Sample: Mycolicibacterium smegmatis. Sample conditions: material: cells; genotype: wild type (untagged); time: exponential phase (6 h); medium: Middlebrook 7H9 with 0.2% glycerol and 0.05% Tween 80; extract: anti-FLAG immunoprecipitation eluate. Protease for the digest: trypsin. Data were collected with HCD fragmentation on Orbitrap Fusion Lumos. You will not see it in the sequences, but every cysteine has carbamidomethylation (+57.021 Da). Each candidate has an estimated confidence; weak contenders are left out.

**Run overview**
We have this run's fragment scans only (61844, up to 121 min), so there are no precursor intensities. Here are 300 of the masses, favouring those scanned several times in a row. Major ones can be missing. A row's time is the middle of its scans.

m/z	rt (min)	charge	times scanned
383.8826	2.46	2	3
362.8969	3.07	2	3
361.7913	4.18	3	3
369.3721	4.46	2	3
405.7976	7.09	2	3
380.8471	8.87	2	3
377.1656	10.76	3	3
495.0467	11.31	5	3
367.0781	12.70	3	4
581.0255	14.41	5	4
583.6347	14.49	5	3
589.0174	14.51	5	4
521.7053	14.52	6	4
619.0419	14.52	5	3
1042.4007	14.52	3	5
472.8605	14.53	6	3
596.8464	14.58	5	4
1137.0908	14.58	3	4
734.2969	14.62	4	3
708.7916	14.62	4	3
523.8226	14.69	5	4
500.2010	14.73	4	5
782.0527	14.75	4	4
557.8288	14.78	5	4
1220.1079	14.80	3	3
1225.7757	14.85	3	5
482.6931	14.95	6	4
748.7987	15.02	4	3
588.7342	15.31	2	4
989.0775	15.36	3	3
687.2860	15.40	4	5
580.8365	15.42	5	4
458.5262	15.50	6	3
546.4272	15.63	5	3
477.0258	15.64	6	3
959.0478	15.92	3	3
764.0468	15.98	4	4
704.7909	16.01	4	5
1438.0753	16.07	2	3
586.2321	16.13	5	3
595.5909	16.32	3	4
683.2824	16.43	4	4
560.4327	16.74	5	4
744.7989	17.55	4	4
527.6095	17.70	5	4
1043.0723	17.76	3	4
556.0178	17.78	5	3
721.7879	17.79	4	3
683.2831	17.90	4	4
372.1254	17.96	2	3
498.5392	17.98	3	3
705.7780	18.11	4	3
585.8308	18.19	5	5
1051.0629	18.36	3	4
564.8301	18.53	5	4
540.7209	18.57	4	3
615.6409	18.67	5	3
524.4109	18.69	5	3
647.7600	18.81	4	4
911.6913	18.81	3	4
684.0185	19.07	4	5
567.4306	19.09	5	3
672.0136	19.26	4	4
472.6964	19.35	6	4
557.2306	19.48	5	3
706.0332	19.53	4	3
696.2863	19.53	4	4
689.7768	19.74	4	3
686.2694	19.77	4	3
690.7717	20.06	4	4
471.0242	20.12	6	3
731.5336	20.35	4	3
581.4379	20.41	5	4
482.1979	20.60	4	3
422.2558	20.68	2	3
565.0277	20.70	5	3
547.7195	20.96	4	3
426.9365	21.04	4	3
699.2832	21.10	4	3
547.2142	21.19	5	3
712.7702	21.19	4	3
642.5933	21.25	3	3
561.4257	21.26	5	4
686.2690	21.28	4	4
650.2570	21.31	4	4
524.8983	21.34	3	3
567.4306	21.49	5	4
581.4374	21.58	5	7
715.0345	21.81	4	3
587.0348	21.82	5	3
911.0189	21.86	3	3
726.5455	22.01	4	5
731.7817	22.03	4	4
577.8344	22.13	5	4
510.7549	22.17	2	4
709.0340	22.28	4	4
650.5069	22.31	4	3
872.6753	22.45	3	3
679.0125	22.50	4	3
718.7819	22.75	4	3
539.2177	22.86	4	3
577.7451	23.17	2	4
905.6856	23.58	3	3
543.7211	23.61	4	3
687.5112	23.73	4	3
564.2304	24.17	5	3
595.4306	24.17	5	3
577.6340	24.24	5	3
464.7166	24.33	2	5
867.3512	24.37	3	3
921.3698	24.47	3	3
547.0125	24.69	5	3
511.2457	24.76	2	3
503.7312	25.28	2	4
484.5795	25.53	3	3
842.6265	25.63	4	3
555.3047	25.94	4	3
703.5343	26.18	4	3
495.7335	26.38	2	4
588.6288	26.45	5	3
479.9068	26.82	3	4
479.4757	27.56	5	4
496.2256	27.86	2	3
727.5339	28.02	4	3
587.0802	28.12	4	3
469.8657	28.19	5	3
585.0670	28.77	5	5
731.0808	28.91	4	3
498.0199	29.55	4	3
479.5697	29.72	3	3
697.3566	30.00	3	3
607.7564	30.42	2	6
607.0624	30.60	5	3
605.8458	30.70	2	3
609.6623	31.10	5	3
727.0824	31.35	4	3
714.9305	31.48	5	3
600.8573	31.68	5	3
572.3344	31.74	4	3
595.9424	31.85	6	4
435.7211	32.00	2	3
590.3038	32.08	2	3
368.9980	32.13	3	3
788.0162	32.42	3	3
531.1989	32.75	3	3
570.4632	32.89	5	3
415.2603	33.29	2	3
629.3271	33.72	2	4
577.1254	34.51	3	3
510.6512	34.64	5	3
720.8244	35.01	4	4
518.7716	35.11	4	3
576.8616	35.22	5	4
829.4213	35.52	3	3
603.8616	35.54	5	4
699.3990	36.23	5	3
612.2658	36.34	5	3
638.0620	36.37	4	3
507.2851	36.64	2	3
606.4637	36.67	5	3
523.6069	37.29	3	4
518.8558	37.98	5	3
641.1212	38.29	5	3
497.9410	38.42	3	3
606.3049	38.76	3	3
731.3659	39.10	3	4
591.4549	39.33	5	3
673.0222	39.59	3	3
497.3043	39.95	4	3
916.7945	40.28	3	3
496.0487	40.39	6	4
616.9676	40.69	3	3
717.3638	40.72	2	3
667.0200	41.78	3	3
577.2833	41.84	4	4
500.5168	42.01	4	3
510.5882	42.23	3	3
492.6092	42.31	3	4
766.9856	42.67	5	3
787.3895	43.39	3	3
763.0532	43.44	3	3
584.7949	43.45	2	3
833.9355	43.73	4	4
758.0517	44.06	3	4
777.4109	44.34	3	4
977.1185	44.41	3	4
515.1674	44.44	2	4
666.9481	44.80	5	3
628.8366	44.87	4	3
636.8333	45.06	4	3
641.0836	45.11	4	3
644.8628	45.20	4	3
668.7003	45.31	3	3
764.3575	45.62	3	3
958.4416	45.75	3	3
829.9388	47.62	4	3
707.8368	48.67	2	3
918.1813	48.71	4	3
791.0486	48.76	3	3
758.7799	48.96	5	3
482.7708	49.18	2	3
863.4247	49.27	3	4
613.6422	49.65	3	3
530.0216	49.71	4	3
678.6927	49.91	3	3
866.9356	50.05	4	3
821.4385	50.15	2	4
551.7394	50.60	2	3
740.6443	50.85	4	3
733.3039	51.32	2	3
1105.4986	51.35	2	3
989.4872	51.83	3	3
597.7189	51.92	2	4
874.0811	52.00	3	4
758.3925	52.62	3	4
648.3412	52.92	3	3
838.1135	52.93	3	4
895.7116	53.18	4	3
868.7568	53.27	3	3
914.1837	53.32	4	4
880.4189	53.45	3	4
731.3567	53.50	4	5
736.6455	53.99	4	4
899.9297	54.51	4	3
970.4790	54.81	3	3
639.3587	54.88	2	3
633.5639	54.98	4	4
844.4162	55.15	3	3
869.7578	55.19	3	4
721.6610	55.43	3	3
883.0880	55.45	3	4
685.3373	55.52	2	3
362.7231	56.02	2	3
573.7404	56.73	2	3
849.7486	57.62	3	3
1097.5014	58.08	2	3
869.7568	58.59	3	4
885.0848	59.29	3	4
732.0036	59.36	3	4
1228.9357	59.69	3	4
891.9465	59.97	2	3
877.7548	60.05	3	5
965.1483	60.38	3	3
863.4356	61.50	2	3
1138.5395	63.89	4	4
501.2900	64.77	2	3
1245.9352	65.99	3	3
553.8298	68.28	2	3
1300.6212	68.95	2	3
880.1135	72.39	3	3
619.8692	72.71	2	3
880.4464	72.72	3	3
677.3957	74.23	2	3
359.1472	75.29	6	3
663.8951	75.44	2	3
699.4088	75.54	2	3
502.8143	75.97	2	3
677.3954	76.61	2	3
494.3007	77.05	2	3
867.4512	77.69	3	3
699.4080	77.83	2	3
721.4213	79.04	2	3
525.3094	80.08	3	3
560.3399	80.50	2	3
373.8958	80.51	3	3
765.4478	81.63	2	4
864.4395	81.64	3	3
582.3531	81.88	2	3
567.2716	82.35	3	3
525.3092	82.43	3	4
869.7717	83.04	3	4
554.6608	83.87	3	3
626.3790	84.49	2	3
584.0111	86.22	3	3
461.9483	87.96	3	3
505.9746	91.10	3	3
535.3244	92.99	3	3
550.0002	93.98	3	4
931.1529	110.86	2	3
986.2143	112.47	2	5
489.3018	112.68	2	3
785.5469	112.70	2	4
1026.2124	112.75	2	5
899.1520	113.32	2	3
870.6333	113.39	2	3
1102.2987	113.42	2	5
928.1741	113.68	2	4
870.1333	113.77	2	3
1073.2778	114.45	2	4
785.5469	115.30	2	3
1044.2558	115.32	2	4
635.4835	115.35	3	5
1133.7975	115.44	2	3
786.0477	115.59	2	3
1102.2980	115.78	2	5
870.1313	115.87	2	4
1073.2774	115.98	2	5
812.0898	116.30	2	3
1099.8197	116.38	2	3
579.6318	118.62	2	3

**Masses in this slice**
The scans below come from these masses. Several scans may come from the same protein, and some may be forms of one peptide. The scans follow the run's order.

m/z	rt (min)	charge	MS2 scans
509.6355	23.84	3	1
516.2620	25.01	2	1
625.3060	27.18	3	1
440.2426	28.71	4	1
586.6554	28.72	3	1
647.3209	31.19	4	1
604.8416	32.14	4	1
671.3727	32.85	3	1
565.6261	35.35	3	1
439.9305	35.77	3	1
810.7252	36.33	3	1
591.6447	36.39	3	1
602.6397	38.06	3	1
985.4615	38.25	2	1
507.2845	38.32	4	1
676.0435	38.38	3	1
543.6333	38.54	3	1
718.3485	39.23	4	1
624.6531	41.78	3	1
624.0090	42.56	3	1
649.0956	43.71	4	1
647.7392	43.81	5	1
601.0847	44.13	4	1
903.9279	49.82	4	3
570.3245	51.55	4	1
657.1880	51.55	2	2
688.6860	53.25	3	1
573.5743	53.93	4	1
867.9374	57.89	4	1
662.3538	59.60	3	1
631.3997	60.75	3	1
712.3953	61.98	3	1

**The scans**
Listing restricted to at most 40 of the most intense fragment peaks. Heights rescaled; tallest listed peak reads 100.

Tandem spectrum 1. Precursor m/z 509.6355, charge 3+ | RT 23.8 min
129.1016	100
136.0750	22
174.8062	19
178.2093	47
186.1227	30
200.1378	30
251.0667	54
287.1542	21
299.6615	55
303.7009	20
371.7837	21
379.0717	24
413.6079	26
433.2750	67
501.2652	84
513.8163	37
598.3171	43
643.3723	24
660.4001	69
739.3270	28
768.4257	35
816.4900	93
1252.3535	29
Interpretation: GKSDIPIGVNIGKTK (confident, 99%)
Protein: Dihydroorotate dehydrogenase (quinone) (pyrD, A0QZY9)
Ion assignments:
* 129.10 = y1-18
* 186.12 = b2
* 299.66 = b6^2+
* 433.28 = y4
* 501.27 = b5
* 513.82 = y10^2+
* 598.32 = b6
* 643.37 = y6-17
* 660.40 = y6
* 768.43 = b8
* 816.49 = y8

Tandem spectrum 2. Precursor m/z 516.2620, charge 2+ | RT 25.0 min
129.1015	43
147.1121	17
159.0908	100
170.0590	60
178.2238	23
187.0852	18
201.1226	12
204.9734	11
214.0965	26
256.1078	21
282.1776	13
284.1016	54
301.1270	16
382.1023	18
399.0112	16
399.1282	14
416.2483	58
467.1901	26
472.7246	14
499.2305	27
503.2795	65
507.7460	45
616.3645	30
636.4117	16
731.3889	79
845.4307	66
Interpretation: WNDLSPTAK (confident, 99%)
Protein: DUF5652 domain-containing protein (MSMEI_1160, I7G386)
Ion assignments:
* 129.10 = y1-18
* 147.11 = y1
* 159.09 = imm. W
* 201.12 = y2-17
* 284.10 = b2-17
* 301.13 = b2
* 399.13 = b3-17
* 416.25 = y4
* 503.28 = y5
* 507.75 = parent-17^2+
* 616.36 = y6
* 731.39 = y7
* 845.43 = y8

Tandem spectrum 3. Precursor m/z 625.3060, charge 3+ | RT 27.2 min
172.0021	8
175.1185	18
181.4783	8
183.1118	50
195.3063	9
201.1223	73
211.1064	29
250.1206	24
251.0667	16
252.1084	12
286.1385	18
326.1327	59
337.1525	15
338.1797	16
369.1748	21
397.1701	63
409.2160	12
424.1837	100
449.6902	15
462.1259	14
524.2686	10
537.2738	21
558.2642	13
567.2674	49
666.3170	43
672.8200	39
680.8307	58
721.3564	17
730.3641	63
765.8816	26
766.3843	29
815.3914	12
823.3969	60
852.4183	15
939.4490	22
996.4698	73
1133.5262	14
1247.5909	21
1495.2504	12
Interpretation: EVDAVINHGSSVEQAYR (confident, 99%)
Protein: Glycerol-3-phosphate dehydrogenase [NAD(P)+] (gpsA, A0QRJ6)
Ion assignments:
* 175.12 = y1
* 201.12 = a2
* 211.11 = b2-18
* 252.11 = internal-NH
* 286.14 = internal-VDA
* 326.13 = b3-18
* 338.18 = y2
* 397.17 = b4-18
* 409.22 = y3
* 537.27 = y4
* 558.26 = y10-18^2+
* 567.27 = y10^2+
* 666.32 = y5
* 680.83 = y12^2+
* 721.36 = y13-18^2+
* 730.36 = y13^2+
* 765.88 = y14^2+
* 766.38 = y14^2+ isotope
* 823.40 = y15^2+
* 852.42 = y7
* 939.45 = y8
* 996.47 = y9
* 1133.53 = y10

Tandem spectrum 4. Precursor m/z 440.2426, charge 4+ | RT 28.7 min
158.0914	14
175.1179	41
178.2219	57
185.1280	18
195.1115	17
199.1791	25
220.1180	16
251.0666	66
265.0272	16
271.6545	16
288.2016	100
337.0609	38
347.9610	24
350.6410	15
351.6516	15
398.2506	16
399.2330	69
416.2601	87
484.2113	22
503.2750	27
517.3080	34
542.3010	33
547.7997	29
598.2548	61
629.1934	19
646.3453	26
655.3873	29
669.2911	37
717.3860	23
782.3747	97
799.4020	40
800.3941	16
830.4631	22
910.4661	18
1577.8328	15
Interpretation: ETDRNALKIAETQLR (confident, 99%)
Protein: Uncharacterized protein (MSMEG_6434, A0R659)
Ion assignments:
* 158.09 = y1-17
* 175.12 = y1
* 185.13 = internal-AL
* 288.20 = y2
* 398.25 = y3-18
* 399.23 = y3-17
* 416.26 = y3
* 484.21 = b4-18
* 517.31 = y4
* 547.80 = b10-18^2+
* 598.25 = b5-18
* 646.35 = y5
* 669.29 = b6-18
* 717.39 = y6
* 782.37 = b7-18
* 800.39 = b7
* 830.46 = y7
* 910.47 = b8-18

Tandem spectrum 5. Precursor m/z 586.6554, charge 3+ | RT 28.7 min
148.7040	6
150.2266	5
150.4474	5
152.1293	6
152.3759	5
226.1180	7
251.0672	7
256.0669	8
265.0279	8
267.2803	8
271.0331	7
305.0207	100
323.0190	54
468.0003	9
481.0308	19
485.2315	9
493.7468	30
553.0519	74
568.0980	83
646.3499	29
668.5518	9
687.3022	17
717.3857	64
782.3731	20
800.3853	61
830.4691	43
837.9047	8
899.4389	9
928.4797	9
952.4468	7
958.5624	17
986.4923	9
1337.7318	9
The same neutral mass as scan 4, at another charge and at about the same time. Recurring here: that scan's b7, y5, y6 and y7.
Interpretation: ETDRNALKIAETQLR (fairly confident, 90%)
Protein: Uncharacterized protein (MSMEG_6434, A0R659)
Ion assignments:
* 646.35 = y5
* 687.30 = b6
* 717.39 = y6
* 782.37 = b7-18
* 800.39 = b7
* 830.47 = y7
* 928.48 = b8
* 958.56 = y8

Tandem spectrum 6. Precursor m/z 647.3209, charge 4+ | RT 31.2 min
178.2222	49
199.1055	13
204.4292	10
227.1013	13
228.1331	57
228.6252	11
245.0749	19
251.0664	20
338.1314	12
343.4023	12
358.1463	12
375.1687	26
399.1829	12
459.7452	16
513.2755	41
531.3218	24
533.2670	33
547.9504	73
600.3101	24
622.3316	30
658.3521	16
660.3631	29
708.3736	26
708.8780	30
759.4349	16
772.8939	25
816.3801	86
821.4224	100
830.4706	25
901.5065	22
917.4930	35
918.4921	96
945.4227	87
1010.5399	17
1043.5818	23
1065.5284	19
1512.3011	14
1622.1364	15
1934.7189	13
Interpretation: RGVAESTDEPETAAEAAAAVEAGGKAK (confident, 99%)
Protein: Protein translocase subunit SecE (secE, I7G5B1)
Ion assignments:
* 199.11 = internal-EP-28
* 227.10 = internal-EP
* 228.13 = internal-GVA
* 245.07 = internal-DE
* 399.18 = internal-PETA
* 513.28 = b5
* 531.32 = y6
* 547.95 = y18^3+
* 600.31 = b6
* 622.33 = y14^2+
* 660.36 = y7
* 708.37 = y16^2+
* 708.88 = y16^2+ isotope
* 759.43 = y8
* 772.89 = y17^2+
* 816.38 = b8
* 821.42 = y18^2+
* 830.47 = y9
* 901.51 = y10
* 945.42 = b9
* 1043.58 = y12

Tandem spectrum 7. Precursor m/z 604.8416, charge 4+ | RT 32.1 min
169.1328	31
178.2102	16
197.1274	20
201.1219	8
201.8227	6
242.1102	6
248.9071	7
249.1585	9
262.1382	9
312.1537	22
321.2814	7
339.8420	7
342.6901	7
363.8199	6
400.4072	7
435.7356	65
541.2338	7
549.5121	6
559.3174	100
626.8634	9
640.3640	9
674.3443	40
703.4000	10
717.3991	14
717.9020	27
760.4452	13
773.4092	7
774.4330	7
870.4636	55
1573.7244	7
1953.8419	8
Interpretation: YLKKVTVSTTTGPGIPVDPSVTR (fairly confident, 90%)
Protein: Large ribosomal subunit protein uL1 (rplA, A0QS46)
Ion assignments:
* 169.13 = internal-PV-28
* 197.13 = internal-PV
* 201.12 = internal-VT
* 249.16 = a2
* 312.15 = internal-PVD
* 435.74 = y8^2+
* 559.32 = y5
* 640.36 = b12^2+
* 674.34 = y6
* 717.40 = b14^2+
* 773.41 = y7
* 870.46 = y8

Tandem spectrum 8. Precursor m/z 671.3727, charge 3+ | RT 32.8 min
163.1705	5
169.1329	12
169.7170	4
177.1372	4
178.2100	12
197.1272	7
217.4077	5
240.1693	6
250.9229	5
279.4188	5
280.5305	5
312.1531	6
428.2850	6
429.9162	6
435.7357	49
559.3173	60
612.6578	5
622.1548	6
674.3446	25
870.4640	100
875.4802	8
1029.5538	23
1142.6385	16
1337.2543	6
Against scan 7, this peptide measures about 404.24 Da lighter. Shared peaks include scan 7's y5, y6, y8 and y8^2+.
Interpretation: KVTVSTTTGPGIPVDPSVTR (fairly confident, 90%)
Protein: Large ribosomal subunit protein uL1 (rplA, A0QS46)
Ion assignments:
* 169.13 = internal-PV-28
* 197.13 = internal-PV
* 312.15 = internal-PVD
* 428.29 = b4
* 435.74 = y8^2+
* 559.32 = y5
* 674.34 = y6
* 870.46 = y8
* 875.48 = b9
* 1029.55 = b11
* 1142.64 = b12

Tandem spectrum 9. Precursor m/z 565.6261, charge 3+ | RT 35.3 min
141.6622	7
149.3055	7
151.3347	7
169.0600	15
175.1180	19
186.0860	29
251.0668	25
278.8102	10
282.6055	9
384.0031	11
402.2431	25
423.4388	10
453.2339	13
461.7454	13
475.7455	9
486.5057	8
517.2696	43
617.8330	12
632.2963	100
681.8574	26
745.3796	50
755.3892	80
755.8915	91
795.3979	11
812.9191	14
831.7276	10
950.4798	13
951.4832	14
Interpretation: ANFQRYGLLDDQVR (confident, 99%)
Protein: Rmt4 (rmt4, Q2YHI1)
Ion assignments:
* 169.06 = b2-17
* 175.12 = y1
* 186.09 = b2
* 402.24 = y3
* 475.75 = b8^2+
* 517.27 = y4
* 617.83 = y10^2+
* 632.30 = y5
* 681.86 = y11^2+
* 745.38 = y6
* 755.39 = y12^2+
* 755.89 = y12^2+ isotope
* 950.48 = b8
* 951.48 = b8 isotope

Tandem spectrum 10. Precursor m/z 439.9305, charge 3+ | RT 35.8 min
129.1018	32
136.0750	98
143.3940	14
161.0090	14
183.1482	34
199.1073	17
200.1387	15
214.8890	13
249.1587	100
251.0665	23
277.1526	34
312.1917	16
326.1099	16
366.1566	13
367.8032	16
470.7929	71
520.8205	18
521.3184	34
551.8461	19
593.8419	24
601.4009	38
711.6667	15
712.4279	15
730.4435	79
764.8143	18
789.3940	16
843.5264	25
Interpretation: LYTPLEAAKLAK (fairly confident, 90%)
Protein: Large ribosomal subunit protein uL1 (rplA, A0QS46)
Ion assignments:
* 129.10 = y1-18
* 136.08 = imm. Y
* 199.11 = internal-TP
* 200.14 = y2-18
* 249.16 = a2
* 277.15 = b2
* 312.19 = internal-TPL
* 470.79 = y9^2+
* 521.32 = y10^2+
* 593.84 = y11-18^2+
* 601.40 = y6
* 712.43 = y7-18
* 730.44 = y7
* 843.53 = y8

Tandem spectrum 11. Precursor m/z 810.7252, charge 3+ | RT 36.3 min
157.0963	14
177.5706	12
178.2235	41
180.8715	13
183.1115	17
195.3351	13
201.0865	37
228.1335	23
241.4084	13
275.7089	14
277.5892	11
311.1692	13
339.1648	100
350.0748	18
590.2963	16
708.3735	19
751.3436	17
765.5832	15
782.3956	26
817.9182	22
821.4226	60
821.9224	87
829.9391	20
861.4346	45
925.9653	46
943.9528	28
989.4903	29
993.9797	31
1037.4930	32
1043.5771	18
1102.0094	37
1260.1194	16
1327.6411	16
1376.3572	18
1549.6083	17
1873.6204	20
Against scan 6, this peptide measures about 156.10 Da lighter. Shared peaks include that scan's y12, y16^2+ and y18^2+.
Interpretation: GVAESTDEPETAAEAAAAVEAGGKAK (fairly confident, 90%)
Protein: Protein translocase subunit SecE (secE, I7G5B1)
Ion assignments:
* 157.10 = b2
* 228.13 = b3
* 339.16 = b4-18
* 708.37 = y16^2+
* 821.42 = y18^2+
* 821.92 = y18^2+ isotope
* 993.98 = y21^2+
* 1037.49 = y22^2+
* 1043.58 = y12
* 1102.01 = y23^2+

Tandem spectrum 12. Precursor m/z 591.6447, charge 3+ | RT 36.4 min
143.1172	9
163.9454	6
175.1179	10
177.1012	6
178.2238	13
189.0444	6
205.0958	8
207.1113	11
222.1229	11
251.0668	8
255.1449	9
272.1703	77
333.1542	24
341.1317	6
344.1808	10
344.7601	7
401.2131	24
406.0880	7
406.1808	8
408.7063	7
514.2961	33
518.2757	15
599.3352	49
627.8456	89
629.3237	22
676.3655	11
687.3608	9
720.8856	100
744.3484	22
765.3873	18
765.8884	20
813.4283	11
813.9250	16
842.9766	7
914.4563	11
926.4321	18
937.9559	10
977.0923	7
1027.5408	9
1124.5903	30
Interpretation: FGQWGPTGSVGRSPLAR (fairly confident, 90%)
Protein: Retinol dehydrogenase 13 (MSMEG_5430, A0R3D1)
Ion assignments:
* 175.12 = y1
* 177.10 = a2
* 205.10 = b2
* 333.15 = b3
* 599.34 = y12^2+
* 627.85 = y13^2+
* 720.89 = y14^2+
* 813.43 = y16^2+
* 813.93 = y16^2+ isotope

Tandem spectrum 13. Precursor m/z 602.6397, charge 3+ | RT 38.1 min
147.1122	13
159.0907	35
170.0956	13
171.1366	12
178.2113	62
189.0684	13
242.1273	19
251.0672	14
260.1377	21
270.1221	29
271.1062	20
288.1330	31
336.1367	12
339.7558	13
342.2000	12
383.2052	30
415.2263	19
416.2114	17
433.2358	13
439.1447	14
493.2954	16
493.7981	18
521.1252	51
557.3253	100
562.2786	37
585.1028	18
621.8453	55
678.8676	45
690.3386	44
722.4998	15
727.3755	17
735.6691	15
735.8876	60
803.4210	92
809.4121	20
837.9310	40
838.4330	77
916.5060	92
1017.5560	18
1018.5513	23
Interpretation: MGFNNEGAGALAQRLTR (fairly confident, 90%)
Protein: Dihydroorotate dehydrogenase (quinone) (pyrD, A0QZY9)
Ion assignments:
* 189.07 = b2
* 336.14 = b3
* 493.30 = y9^2+
* 493.80 = y9^2+ isotope
* 557.33 = y11^2+
* 621.85 = y12^2+
* 678.87 = y13^2+
* 727.38 = y14-17^2+
* 735.89 = y14^2+
* 837.93 = y16^2+
* 838.43 = y16^2+ isotope

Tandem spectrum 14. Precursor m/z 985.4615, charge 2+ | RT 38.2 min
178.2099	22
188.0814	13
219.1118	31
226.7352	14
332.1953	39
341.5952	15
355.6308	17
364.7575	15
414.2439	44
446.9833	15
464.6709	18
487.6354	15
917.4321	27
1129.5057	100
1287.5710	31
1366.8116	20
Interpretation: FALYSTGTPDSAESEPAAR (fairly confident, 90%)
Protein: Lipid droplet-associated protein (MSMEG_5225, A0R2T3)
Ion assignments:
* 219.11 = b2
* 332.20 = b3
* 414.24 = y4
* 917.43 = y9
* 1129.51 = y11
* 1287.57 = y13

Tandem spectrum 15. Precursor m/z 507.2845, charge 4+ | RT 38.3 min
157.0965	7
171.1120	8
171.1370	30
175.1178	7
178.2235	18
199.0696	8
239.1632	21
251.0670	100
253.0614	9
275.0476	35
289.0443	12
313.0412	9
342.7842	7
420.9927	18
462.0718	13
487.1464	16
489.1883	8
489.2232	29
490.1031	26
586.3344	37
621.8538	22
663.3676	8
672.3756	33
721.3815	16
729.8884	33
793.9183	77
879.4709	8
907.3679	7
Interpretation: GVLGIGADTAQATAAELRRR (fairly confident, 90%)
Protein: Cell wall synthesis protein CwsA (cwsA, A0QNF5)
Ion assignments:
* 157.10 = b2
* 175.12 = y1
* 586.33 = y10^2+
* 621.85 = y11^2+
* 663.37 = y12-18^2+
* 672.38 = y12^2+
* 721.38 = y13-17^2+
* 729.89 = y13^2+
* 793.92 = y15^2+

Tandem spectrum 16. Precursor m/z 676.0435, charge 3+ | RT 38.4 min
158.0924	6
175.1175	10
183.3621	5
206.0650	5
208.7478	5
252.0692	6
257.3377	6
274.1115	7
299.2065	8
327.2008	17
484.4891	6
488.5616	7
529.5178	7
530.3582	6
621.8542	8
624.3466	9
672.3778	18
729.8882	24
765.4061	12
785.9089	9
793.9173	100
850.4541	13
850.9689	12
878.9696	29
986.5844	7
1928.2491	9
Same neutral mass as scan 15, at another charge and at about the same time. Shared peaks include that scan's y1, y11^2+, y12^2+, y13^2+ and y15^2+.
Interpretation: GVLGIGADTAQATAAELRRR (fairly confident, 90%)
Protein: Cell wall synthesis protein CwsA (cwsA, A0QNF5)
Ion assignments:
* 158.09 = y1-17
* 175.12 = y1
* 299.21 = a4
* 327.20 = b4
* 621.85 = y11^2+
* 672.38 = y12^2+
* 729.89 = y13^2+
* 765.41 = y14^2+
* 793.92 = y15^2+
* 850.45 = y16^2+
* 878.97 = y17^2+

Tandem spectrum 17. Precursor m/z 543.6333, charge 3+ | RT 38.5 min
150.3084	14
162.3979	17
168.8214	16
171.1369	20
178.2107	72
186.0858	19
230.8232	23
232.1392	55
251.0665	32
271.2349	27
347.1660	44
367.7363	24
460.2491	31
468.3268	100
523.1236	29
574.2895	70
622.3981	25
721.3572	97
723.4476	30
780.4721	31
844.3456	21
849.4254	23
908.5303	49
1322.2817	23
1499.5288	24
Interpretation: VRLVPGTGQFNLDGR (confident, 99%)
Protein: Small ribosomal subunit protein uS9 (rpsI, A0QSP9)
Ion assignments:
* 186.09 = internal-GQ
* 232.14 = y2
* 347.17 = y3
* 460.25 = y4
* 468.33 = b4
* 574.29 = y5
* 622.40 = b6
* 721.36 = y6
* 723.45 = b7
* 780.47 = b8
* 849.43 = y7
* 908.53 = b9

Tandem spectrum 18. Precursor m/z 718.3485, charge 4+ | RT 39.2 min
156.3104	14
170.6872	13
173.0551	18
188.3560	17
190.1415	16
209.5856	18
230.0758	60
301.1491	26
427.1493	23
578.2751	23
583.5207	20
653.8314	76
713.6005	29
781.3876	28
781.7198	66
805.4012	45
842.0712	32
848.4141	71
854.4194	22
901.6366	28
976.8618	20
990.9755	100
Interpretation: DGGVEATFISADGTKDPEFVKQAGESSK (fairly confident, 90%)
Protein: Extracellular ligand-binding receptor (MSMEI_3164, I7G1I1)
Ion assignments:
* 173.06 = b2
* 230.08 = b3
* 578.28 = y6
* 653.83 = y12^2+
* 781.39 = y22^3+
* 781.72 = y22^3+ isotope
* 854.42 = y16^2+
* 990.98 = y19^2+

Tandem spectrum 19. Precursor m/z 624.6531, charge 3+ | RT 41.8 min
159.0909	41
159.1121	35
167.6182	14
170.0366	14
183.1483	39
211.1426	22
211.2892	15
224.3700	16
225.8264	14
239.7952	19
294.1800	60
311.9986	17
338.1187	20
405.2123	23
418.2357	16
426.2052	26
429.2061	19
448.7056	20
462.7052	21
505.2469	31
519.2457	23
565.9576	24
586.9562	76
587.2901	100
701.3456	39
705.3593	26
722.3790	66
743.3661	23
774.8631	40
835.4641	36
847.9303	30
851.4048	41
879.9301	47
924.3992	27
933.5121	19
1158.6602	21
Interpretation: LPIM[Oxidation]HQDWLNGKEFK (confident, 99%)
Ion assignments:
* 159.09 = imm. W
* 183.15 = a2
* 211.14 = b2
* 294.18 = y2
* 405.21 = y3-18
* 418.24 = y7^2+
* 426.21 = b7^2+
* 429.21 = internal-NGKE
* 519.25 = b8^2+
* 586.96 = y14^3+
* 587.29 = y14^3+ isotope
* 701.35 = y11^2+
* 705.36 = y6-17
* 722.38 = y6
* 774.86 = y12^2+
* 835.46 = y7
* 847.93 = y14-64^2+
* 851.40 = b7
* 879.93 = y14^2+

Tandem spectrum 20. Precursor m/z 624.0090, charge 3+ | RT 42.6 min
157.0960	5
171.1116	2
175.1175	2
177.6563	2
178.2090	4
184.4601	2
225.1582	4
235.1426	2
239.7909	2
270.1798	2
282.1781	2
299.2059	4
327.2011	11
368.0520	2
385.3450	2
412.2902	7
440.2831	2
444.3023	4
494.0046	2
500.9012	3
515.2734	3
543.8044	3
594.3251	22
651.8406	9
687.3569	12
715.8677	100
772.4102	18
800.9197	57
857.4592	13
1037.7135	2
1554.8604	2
Against scan 16, this peptide measures about 156.10 Da lighter. Recurring here: scan 16's b4 and y1. Moved by the same mass, divided by the ion's charge: scan 16's y11^2+ to 543.80 (y10^2+ here), y12^2+ to 594.33 (y11^2+ here), y13^2+ to 651.84 (y12^2+ here), y14^2+ to 687.36 (y13^2+ here), y15^2+ to 715.87 (y14^2+ here).
Interpretation: GVLGIGADTAQATAAELRR (confident, 99%)
Protein: Cell wall synthesis protein CwsA (cwsA, A0QNF5)
Ion assignments:
* 157.10 = b2
* 171.11 = internal-LG
* 175.12 = y1
* 270.18 = b3
* 299.21 = a4
* 327.20 = b4
* 412.29 = a5
* 440.28 = b5
* 444.30 = y3
* 543.80 = y10^2+
* 594.33 = y11^2+
* 651.84 = y12^2+
* 687.36 = y13^2+
* 715.87 = y14^2+
* 772.41 = y15^2+
* 800.92 = y16^2+
* 857.46 = y17^2+

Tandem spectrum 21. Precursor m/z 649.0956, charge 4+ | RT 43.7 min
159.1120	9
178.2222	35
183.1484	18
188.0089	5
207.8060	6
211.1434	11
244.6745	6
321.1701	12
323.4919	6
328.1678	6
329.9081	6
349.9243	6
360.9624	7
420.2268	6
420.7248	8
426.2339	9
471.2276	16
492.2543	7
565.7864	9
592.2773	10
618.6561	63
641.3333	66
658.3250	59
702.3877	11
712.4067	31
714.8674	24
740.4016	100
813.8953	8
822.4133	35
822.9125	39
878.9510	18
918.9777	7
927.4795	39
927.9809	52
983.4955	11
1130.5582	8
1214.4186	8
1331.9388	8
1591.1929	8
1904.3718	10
Interpretation: RADQLGVPLSQLGQFSGHGAQLSAR (fairly confident, 90%)
Protein: Uncharacterized protein (MSMEG_6434, A0R659)
Ion assignments:
* 183.15 = internal-PL-28
* 211.14 = internal-PL
* 321.17 = b6^2+
* 420.23 = y8^2+
* 426.23 = internal-PLSQ
* 471.23 = b4
* 492.25 = y10^2+
* 565.79 = y11^2+
* 618.66 = y18^3+
* 641.33 = b6
* 658.33 = y13^2+
* 702.39 = y7
* 712.41 = a7
* 714.87 = y14^2+
* 740.40 = b7
* 813.90 = y16-17^2+
* 822.41 = y16^2+
* 822.91 = y16^2+ isotope
* 878.95 = y17^2+
* 927.48 = y18^2+
* 927.98 = y18^2+ isotope
* 983.50 = y10
* 1130.56 = y11

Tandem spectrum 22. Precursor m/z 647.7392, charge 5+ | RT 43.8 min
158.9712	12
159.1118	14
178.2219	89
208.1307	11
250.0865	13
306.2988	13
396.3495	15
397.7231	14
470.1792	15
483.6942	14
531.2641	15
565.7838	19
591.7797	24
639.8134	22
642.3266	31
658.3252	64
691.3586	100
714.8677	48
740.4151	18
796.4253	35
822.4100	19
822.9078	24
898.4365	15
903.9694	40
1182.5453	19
Compared with scan 21, the neutral mass is about 641.31 Da heavier. The peaks in common include that scan's y11^2+, y13^2+, y14^2+ and y16^2+.
Interpretation: GAIDERRADQLGVPLSQLGQFSGHGAQLSAR (tentative, 60%)
Protein: Uncharacterized protein (MSMEG_6434, A0R659), if the peptide is right
Ion assignments:
* 565.78 = y11^2+
* 658.33 = y13^2+
* 691.36 = b13^2+
* 714.87 = y14^2+
* 796.43 = b15^2+
* 822.41 = y16^2+
* 822.91 = y16^2+ isotope
* 903.97 = b17^2+

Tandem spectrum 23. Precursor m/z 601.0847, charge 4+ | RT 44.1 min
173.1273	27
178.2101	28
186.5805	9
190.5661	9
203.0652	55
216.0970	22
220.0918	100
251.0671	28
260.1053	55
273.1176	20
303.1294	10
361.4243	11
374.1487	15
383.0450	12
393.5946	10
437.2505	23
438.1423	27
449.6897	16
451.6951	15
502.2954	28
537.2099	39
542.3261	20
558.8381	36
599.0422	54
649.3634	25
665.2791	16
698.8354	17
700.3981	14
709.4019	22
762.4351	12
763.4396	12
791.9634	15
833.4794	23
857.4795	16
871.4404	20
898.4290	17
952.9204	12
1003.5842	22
Interpretation: KHIYTNGGIETALGLALSASKTR (fairly confident, 90%)
Protein: DoxX family protein (MSMEI_0796, I7G2G0)
Ion assignments:
* 273.12 = internal-TNG
* 502.30 = y10^2+
* 558.84 = y11^2+
* 649.36 = y6
* 700.40 = y14-18^2+
* 709.40 = y14^2+
* 833.48 = y8
* 871.44 = b8
* 1003.58 = y10

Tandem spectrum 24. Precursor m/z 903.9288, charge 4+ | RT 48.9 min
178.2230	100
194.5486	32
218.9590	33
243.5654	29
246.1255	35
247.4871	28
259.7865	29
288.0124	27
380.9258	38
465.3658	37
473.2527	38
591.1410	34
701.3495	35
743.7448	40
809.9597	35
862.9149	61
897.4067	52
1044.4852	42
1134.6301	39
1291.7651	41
Interpretation: unknown

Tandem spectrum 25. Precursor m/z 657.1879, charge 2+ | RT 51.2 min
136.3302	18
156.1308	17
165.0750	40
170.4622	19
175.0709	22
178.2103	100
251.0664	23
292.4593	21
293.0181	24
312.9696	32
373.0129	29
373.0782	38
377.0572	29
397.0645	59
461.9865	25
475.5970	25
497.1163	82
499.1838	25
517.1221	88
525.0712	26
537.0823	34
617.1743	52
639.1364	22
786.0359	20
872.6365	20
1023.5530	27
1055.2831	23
Interpretation: no confident match

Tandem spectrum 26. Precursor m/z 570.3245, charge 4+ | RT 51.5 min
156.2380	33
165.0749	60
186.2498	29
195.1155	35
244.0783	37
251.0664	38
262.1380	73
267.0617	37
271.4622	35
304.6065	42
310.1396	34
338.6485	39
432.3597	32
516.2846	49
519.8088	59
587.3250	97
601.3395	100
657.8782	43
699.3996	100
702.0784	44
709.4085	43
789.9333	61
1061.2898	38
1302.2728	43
Interpretation: TRRIGAVGAVGYLTYLAGNAVR (fairly confident, 90%)
Protein: DoxX family protein (MSMEI_0796, I7G2G0)
Ion assignments:
* 516.28 = y5
* 519.81 = b11^2+
* 587.33 = y6
* 601.34 = b12^2+
* 657.88 = b13^2+
* 699.40 = b14-18^2+
* 789.93 = b15^2+

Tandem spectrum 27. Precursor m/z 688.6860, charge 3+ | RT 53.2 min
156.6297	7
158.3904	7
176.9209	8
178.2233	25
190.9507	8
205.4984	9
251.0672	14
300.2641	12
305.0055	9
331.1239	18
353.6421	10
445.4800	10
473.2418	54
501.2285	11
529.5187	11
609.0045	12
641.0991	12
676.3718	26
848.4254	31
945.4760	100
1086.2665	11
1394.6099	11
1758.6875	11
Interpretation: QTLYAVSQDLPGDTFVGPR (tentative, 60%)
Protein: Retinol dehydrogenase 13 (MSMEG_5430, A0R3D1), if the peptide is right
Ion assignments:
* 331.12 = internal-SQD
* 473.24 = y9^2+
* 676.37 = b6
* 848.43 = y8
* 945.48 = y9

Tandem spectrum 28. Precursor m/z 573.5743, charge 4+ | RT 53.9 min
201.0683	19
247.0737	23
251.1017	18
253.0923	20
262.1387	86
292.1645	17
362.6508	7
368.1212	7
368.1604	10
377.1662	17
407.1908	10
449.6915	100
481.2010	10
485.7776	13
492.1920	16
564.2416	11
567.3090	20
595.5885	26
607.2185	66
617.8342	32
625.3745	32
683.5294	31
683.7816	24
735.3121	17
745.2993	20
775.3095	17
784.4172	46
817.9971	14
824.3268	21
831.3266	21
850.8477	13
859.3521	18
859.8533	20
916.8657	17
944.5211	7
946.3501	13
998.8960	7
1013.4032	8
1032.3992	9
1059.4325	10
Interpretation: RIGAVGAVGYLTYLAGNAVRNR (fairly confident, 90%)
Protein: DoxX family protein (MSMEI_0796, I7G2G0)
Ion assignments:
* 485.78 = y9^2+
* 567.31 = y10^2+
* 617.83 = y11^2+
* 625.37 = b7
* 784.42 = y14^2+
* 944.52 = b10

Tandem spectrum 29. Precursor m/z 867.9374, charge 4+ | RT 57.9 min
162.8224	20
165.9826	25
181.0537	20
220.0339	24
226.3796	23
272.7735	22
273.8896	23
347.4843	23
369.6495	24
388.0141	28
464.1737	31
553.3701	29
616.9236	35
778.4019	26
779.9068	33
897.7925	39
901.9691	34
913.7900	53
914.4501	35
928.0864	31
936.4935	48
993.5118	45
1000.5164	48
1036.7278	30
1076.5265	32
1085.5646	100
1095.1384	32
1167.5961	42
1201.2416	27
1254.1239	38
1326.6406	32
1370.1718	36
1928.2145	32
Interpretation: GIASGGTSVSFGDYGIQALEHAYITNRQIESAR (fairly confident, 90%)
Protein: Large ribosomal subunit protein uL16 (rplP, A0QSD8)
Ion assignments:
* 778.40 = y20^3+
* 779.91 = y13^2+
* 913.79 = y24^3+
* 936.49 = y16^2+
* 1000.52 = y17^2+
* 1076.53 = y30^3+
* 1085.56 = y19^2+
* 1370.17 = y24^2+

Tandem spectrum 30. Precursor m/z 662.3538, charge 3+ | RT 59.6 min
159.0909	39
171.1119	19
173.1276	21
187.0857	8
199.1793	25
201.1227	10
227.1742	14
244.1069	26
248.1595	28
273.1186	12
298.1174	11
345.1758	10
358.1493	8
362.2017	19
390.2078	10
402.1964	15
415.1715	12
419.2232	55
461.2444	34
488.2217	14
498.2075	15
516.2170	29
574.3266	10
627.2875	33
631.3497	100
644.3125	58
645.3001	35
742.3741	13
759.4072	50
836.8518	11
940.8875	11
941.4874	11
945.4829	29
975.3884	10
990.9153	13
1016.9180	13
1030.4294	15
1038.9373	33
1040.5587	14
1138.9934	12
Interpretation: LIESLQEQVWQGIAQSR (confident, 99%)
Protein: Signal peptide peptidase SppA, 67K type (sppA, A0QSH0)
Ion assignments:
* 159.09 = imm. W
* 199.18 = a2
* 227.17 = b2
* 390.21 = y3
* 461.24 = y4
* 574.33 = y5
* 631.35 = y6
* 742.37 = y7-17
* 759.41 = y7
* 941.49 = b8
* 945.48 = y8
* 1040.56 = b9

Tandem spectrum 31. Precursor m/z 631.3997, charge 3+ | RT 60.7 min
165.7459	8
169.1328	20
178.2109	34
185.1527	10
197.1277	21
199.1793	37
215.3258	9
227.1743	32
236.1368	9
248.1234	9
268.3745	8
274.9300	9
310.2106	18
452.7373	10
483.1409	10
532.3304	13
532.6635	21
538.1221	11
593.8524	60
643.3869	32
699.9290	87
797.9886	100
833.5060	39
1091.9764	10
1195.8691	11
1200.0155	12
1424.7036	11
Interpretation: LLAPVLVPVVYRAAIAAR (fairly confident, 90%)
Protein: Uncharacterized protein (MSMEG_6434, A0R659)
Ion assignments:
* 169.13 = internal-PV-28
* 197.13 = internal-PV
* 199.18 = a2
* 227.17 = b2
* 310.21 = internal-PVL
* 532.33 = y15^3+
* 532.66 = y15^3+ isotope
* 593.85 = y11^2+
* 643.39 = y12^2+
* 699.93 = y13^2+
* 797.99 = y15^2+
* 833.51 = y16^2+

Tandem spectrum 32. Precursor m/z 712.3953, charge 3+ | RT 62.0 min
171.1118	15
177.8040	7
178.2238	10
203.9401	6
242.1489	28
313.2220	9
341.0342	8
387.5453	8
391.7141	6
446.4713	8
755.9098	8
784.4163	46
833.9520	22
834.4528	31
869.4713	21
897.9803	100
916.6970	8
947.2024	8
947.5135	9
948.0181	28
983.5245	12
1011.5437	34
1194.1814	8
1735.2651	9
Interpretation: IGAVGAVGYLTYLAGNAVRNR (fairly confident, 90%)
Protein: DoxX family protein (MSMEI_0796, I7G2G0)
Ion assignments:
* 171.11 = b2
* 242.15 = b3
* 755.91 = y13^2+
* 784.42 = y14^2+
* 833.95 = y15^2+
* 834.45 = y15^2+ isotope
* 869.47 = y16^2+
* 897.98 = y17^2+
* 947.51 = y18^2+
* 1011.54 = y20^2+

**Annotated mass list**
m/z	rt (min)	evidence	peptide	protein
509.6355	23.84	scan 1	GKSDIPIGVNIGKTK	pyrD
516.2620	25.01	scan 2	WNDLSPTAK	DUF5652 domain-containing protein (I7G386)
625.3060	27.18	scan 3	EVDAVINHGSSVEQAYR	gpsA
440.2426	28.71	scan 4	ETDRNALKIAETQLR	Uncharacterized protein (A0R659)
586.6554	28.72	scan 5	ETDRNALKIAETQLR	Uncharacterized protein (A0R659)
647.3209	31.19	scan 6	RGVAESTDEPETAAEAAAAVEAGGKAK	secE
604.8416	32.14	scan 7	YLKKVTVSTTTGPGIPVDPSVTR	rplA
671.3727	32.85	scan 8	KVTVSTTTGPGIPVDPSVTR	rplA
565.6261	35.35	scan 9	ANFQRYGLLDDQVR	rmt4
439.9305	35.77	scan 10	LYTPLEAAKLAK	rplA
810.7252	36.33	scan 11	GVAESTDEPETAAEAAAAVEAGGKAK	secE
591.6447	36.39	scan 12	FGQWGPTGSVGRSPLAR	Retinol dehydrogenase 13 (A0R3D1)
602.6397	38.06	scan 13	MGFNNEGAGALAQRLTR	pyrD
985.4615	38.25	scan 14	FALYSTGTPDSAESEPAAR	Lipid droplet-associated protein (A0R2T3)
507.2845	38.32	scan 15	GVLGIGADTAQATAAELRRR	cwsA
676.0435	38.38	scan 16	GVLGIGADTAQATAAELRRR	cwsA
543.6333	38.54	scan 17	VRLVPGTGQFNLDGR	rpsI
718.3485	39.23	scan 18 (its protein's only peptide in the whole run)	DGGVEATFISADGTKDPEFVKQAGESSK	Extracellular ligand-binding receptor (I7G1I1) (rests on one peptide)
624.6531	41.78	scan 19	LPIM[Oxidation]HQDWLNGKEFK	-
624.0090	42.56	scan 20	GVLGIGADTAQATAAELRR	cwsA
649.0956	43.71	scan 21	RADQLGVPLSQLGQFSGHGAQLSAR	Uncharacterized protein (A0R659)
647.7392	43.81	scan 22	GAIDERRADQLGVPLSQLGQFSGHGAQLSAR (uncertain)	Uncharacterized protein (A0R659), if the peptide is right
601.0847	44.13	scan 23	KHIYTNGGIETALGLALSASKTR	DoxX family protein (I7G2G0)
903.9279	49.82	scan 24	unknown	-
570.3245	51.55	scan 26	TRRIGAVGAVGYLTYLAGNAVR	DoxX family protein (I7G2G0)
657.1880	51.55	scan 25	unknown	-
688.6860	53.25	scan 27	QTLYAVSQDLPGDTFVGPR (uncertain)	Retinol dehydrogenase 13 (A0R3D1), if the peptide is right
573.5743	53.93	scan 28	RIGAVGAVGYLTYLAGNAVRNR	DoxX family protein (I7G2G0)
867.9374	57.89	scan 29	GIASGGTSVSFGDYGIQALEHAYITNRQIESAR	rplP
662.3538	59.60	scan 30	LIESLQEQVWQGIAQSR	sppA
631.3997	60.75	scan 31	LLAPVLVPVVYRAAIAAR	Uncharacterized protein (A0R659)
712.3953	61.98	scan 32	IGAVGAVGYLTYLAGNAVRNR	DoxX family protein (I7G2G0)

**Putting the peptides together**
- Scans 1 and 13: 2 peptides of Dihydroorotate dehydrogenase (quinone) (pyrD, A0QZY9). These scans cover residues 118-149 of its 354 residues.
- Scans 4, 5, 21 and 31: 3 peptides of Uncharacterized protein (MSMEG_6434, A0R659). These scans cover residues 59-73, 95-112 and 119-143 of its 218 residues. Scan 22 may belong here too.
- Scans 6 and 11: 2 peptides of Protein translocase subunit SecE (secE, I7G5B1). These scans cover residues 44-70 of its 144 residues.
- Scans 7, 8 and 10: 3 peptides of Large ribosomal subunit protein uL1 (rplA, A0QS46). These scans cover residues 20-31 and 208-230 of its 235 residues.
- Scans 15, 16 and 20: 2 peptides of Cell wall synthesis protein CwsA (cwsA, A0QNF5). These scans cover residues 32-51 of its 136 residues.
- Scans 23, 26, 28 and 32: 4 peptides of DoxX family protein (MSMEI_0796, I7G2G0). These scans cover residues 54-98 of its 98 residues.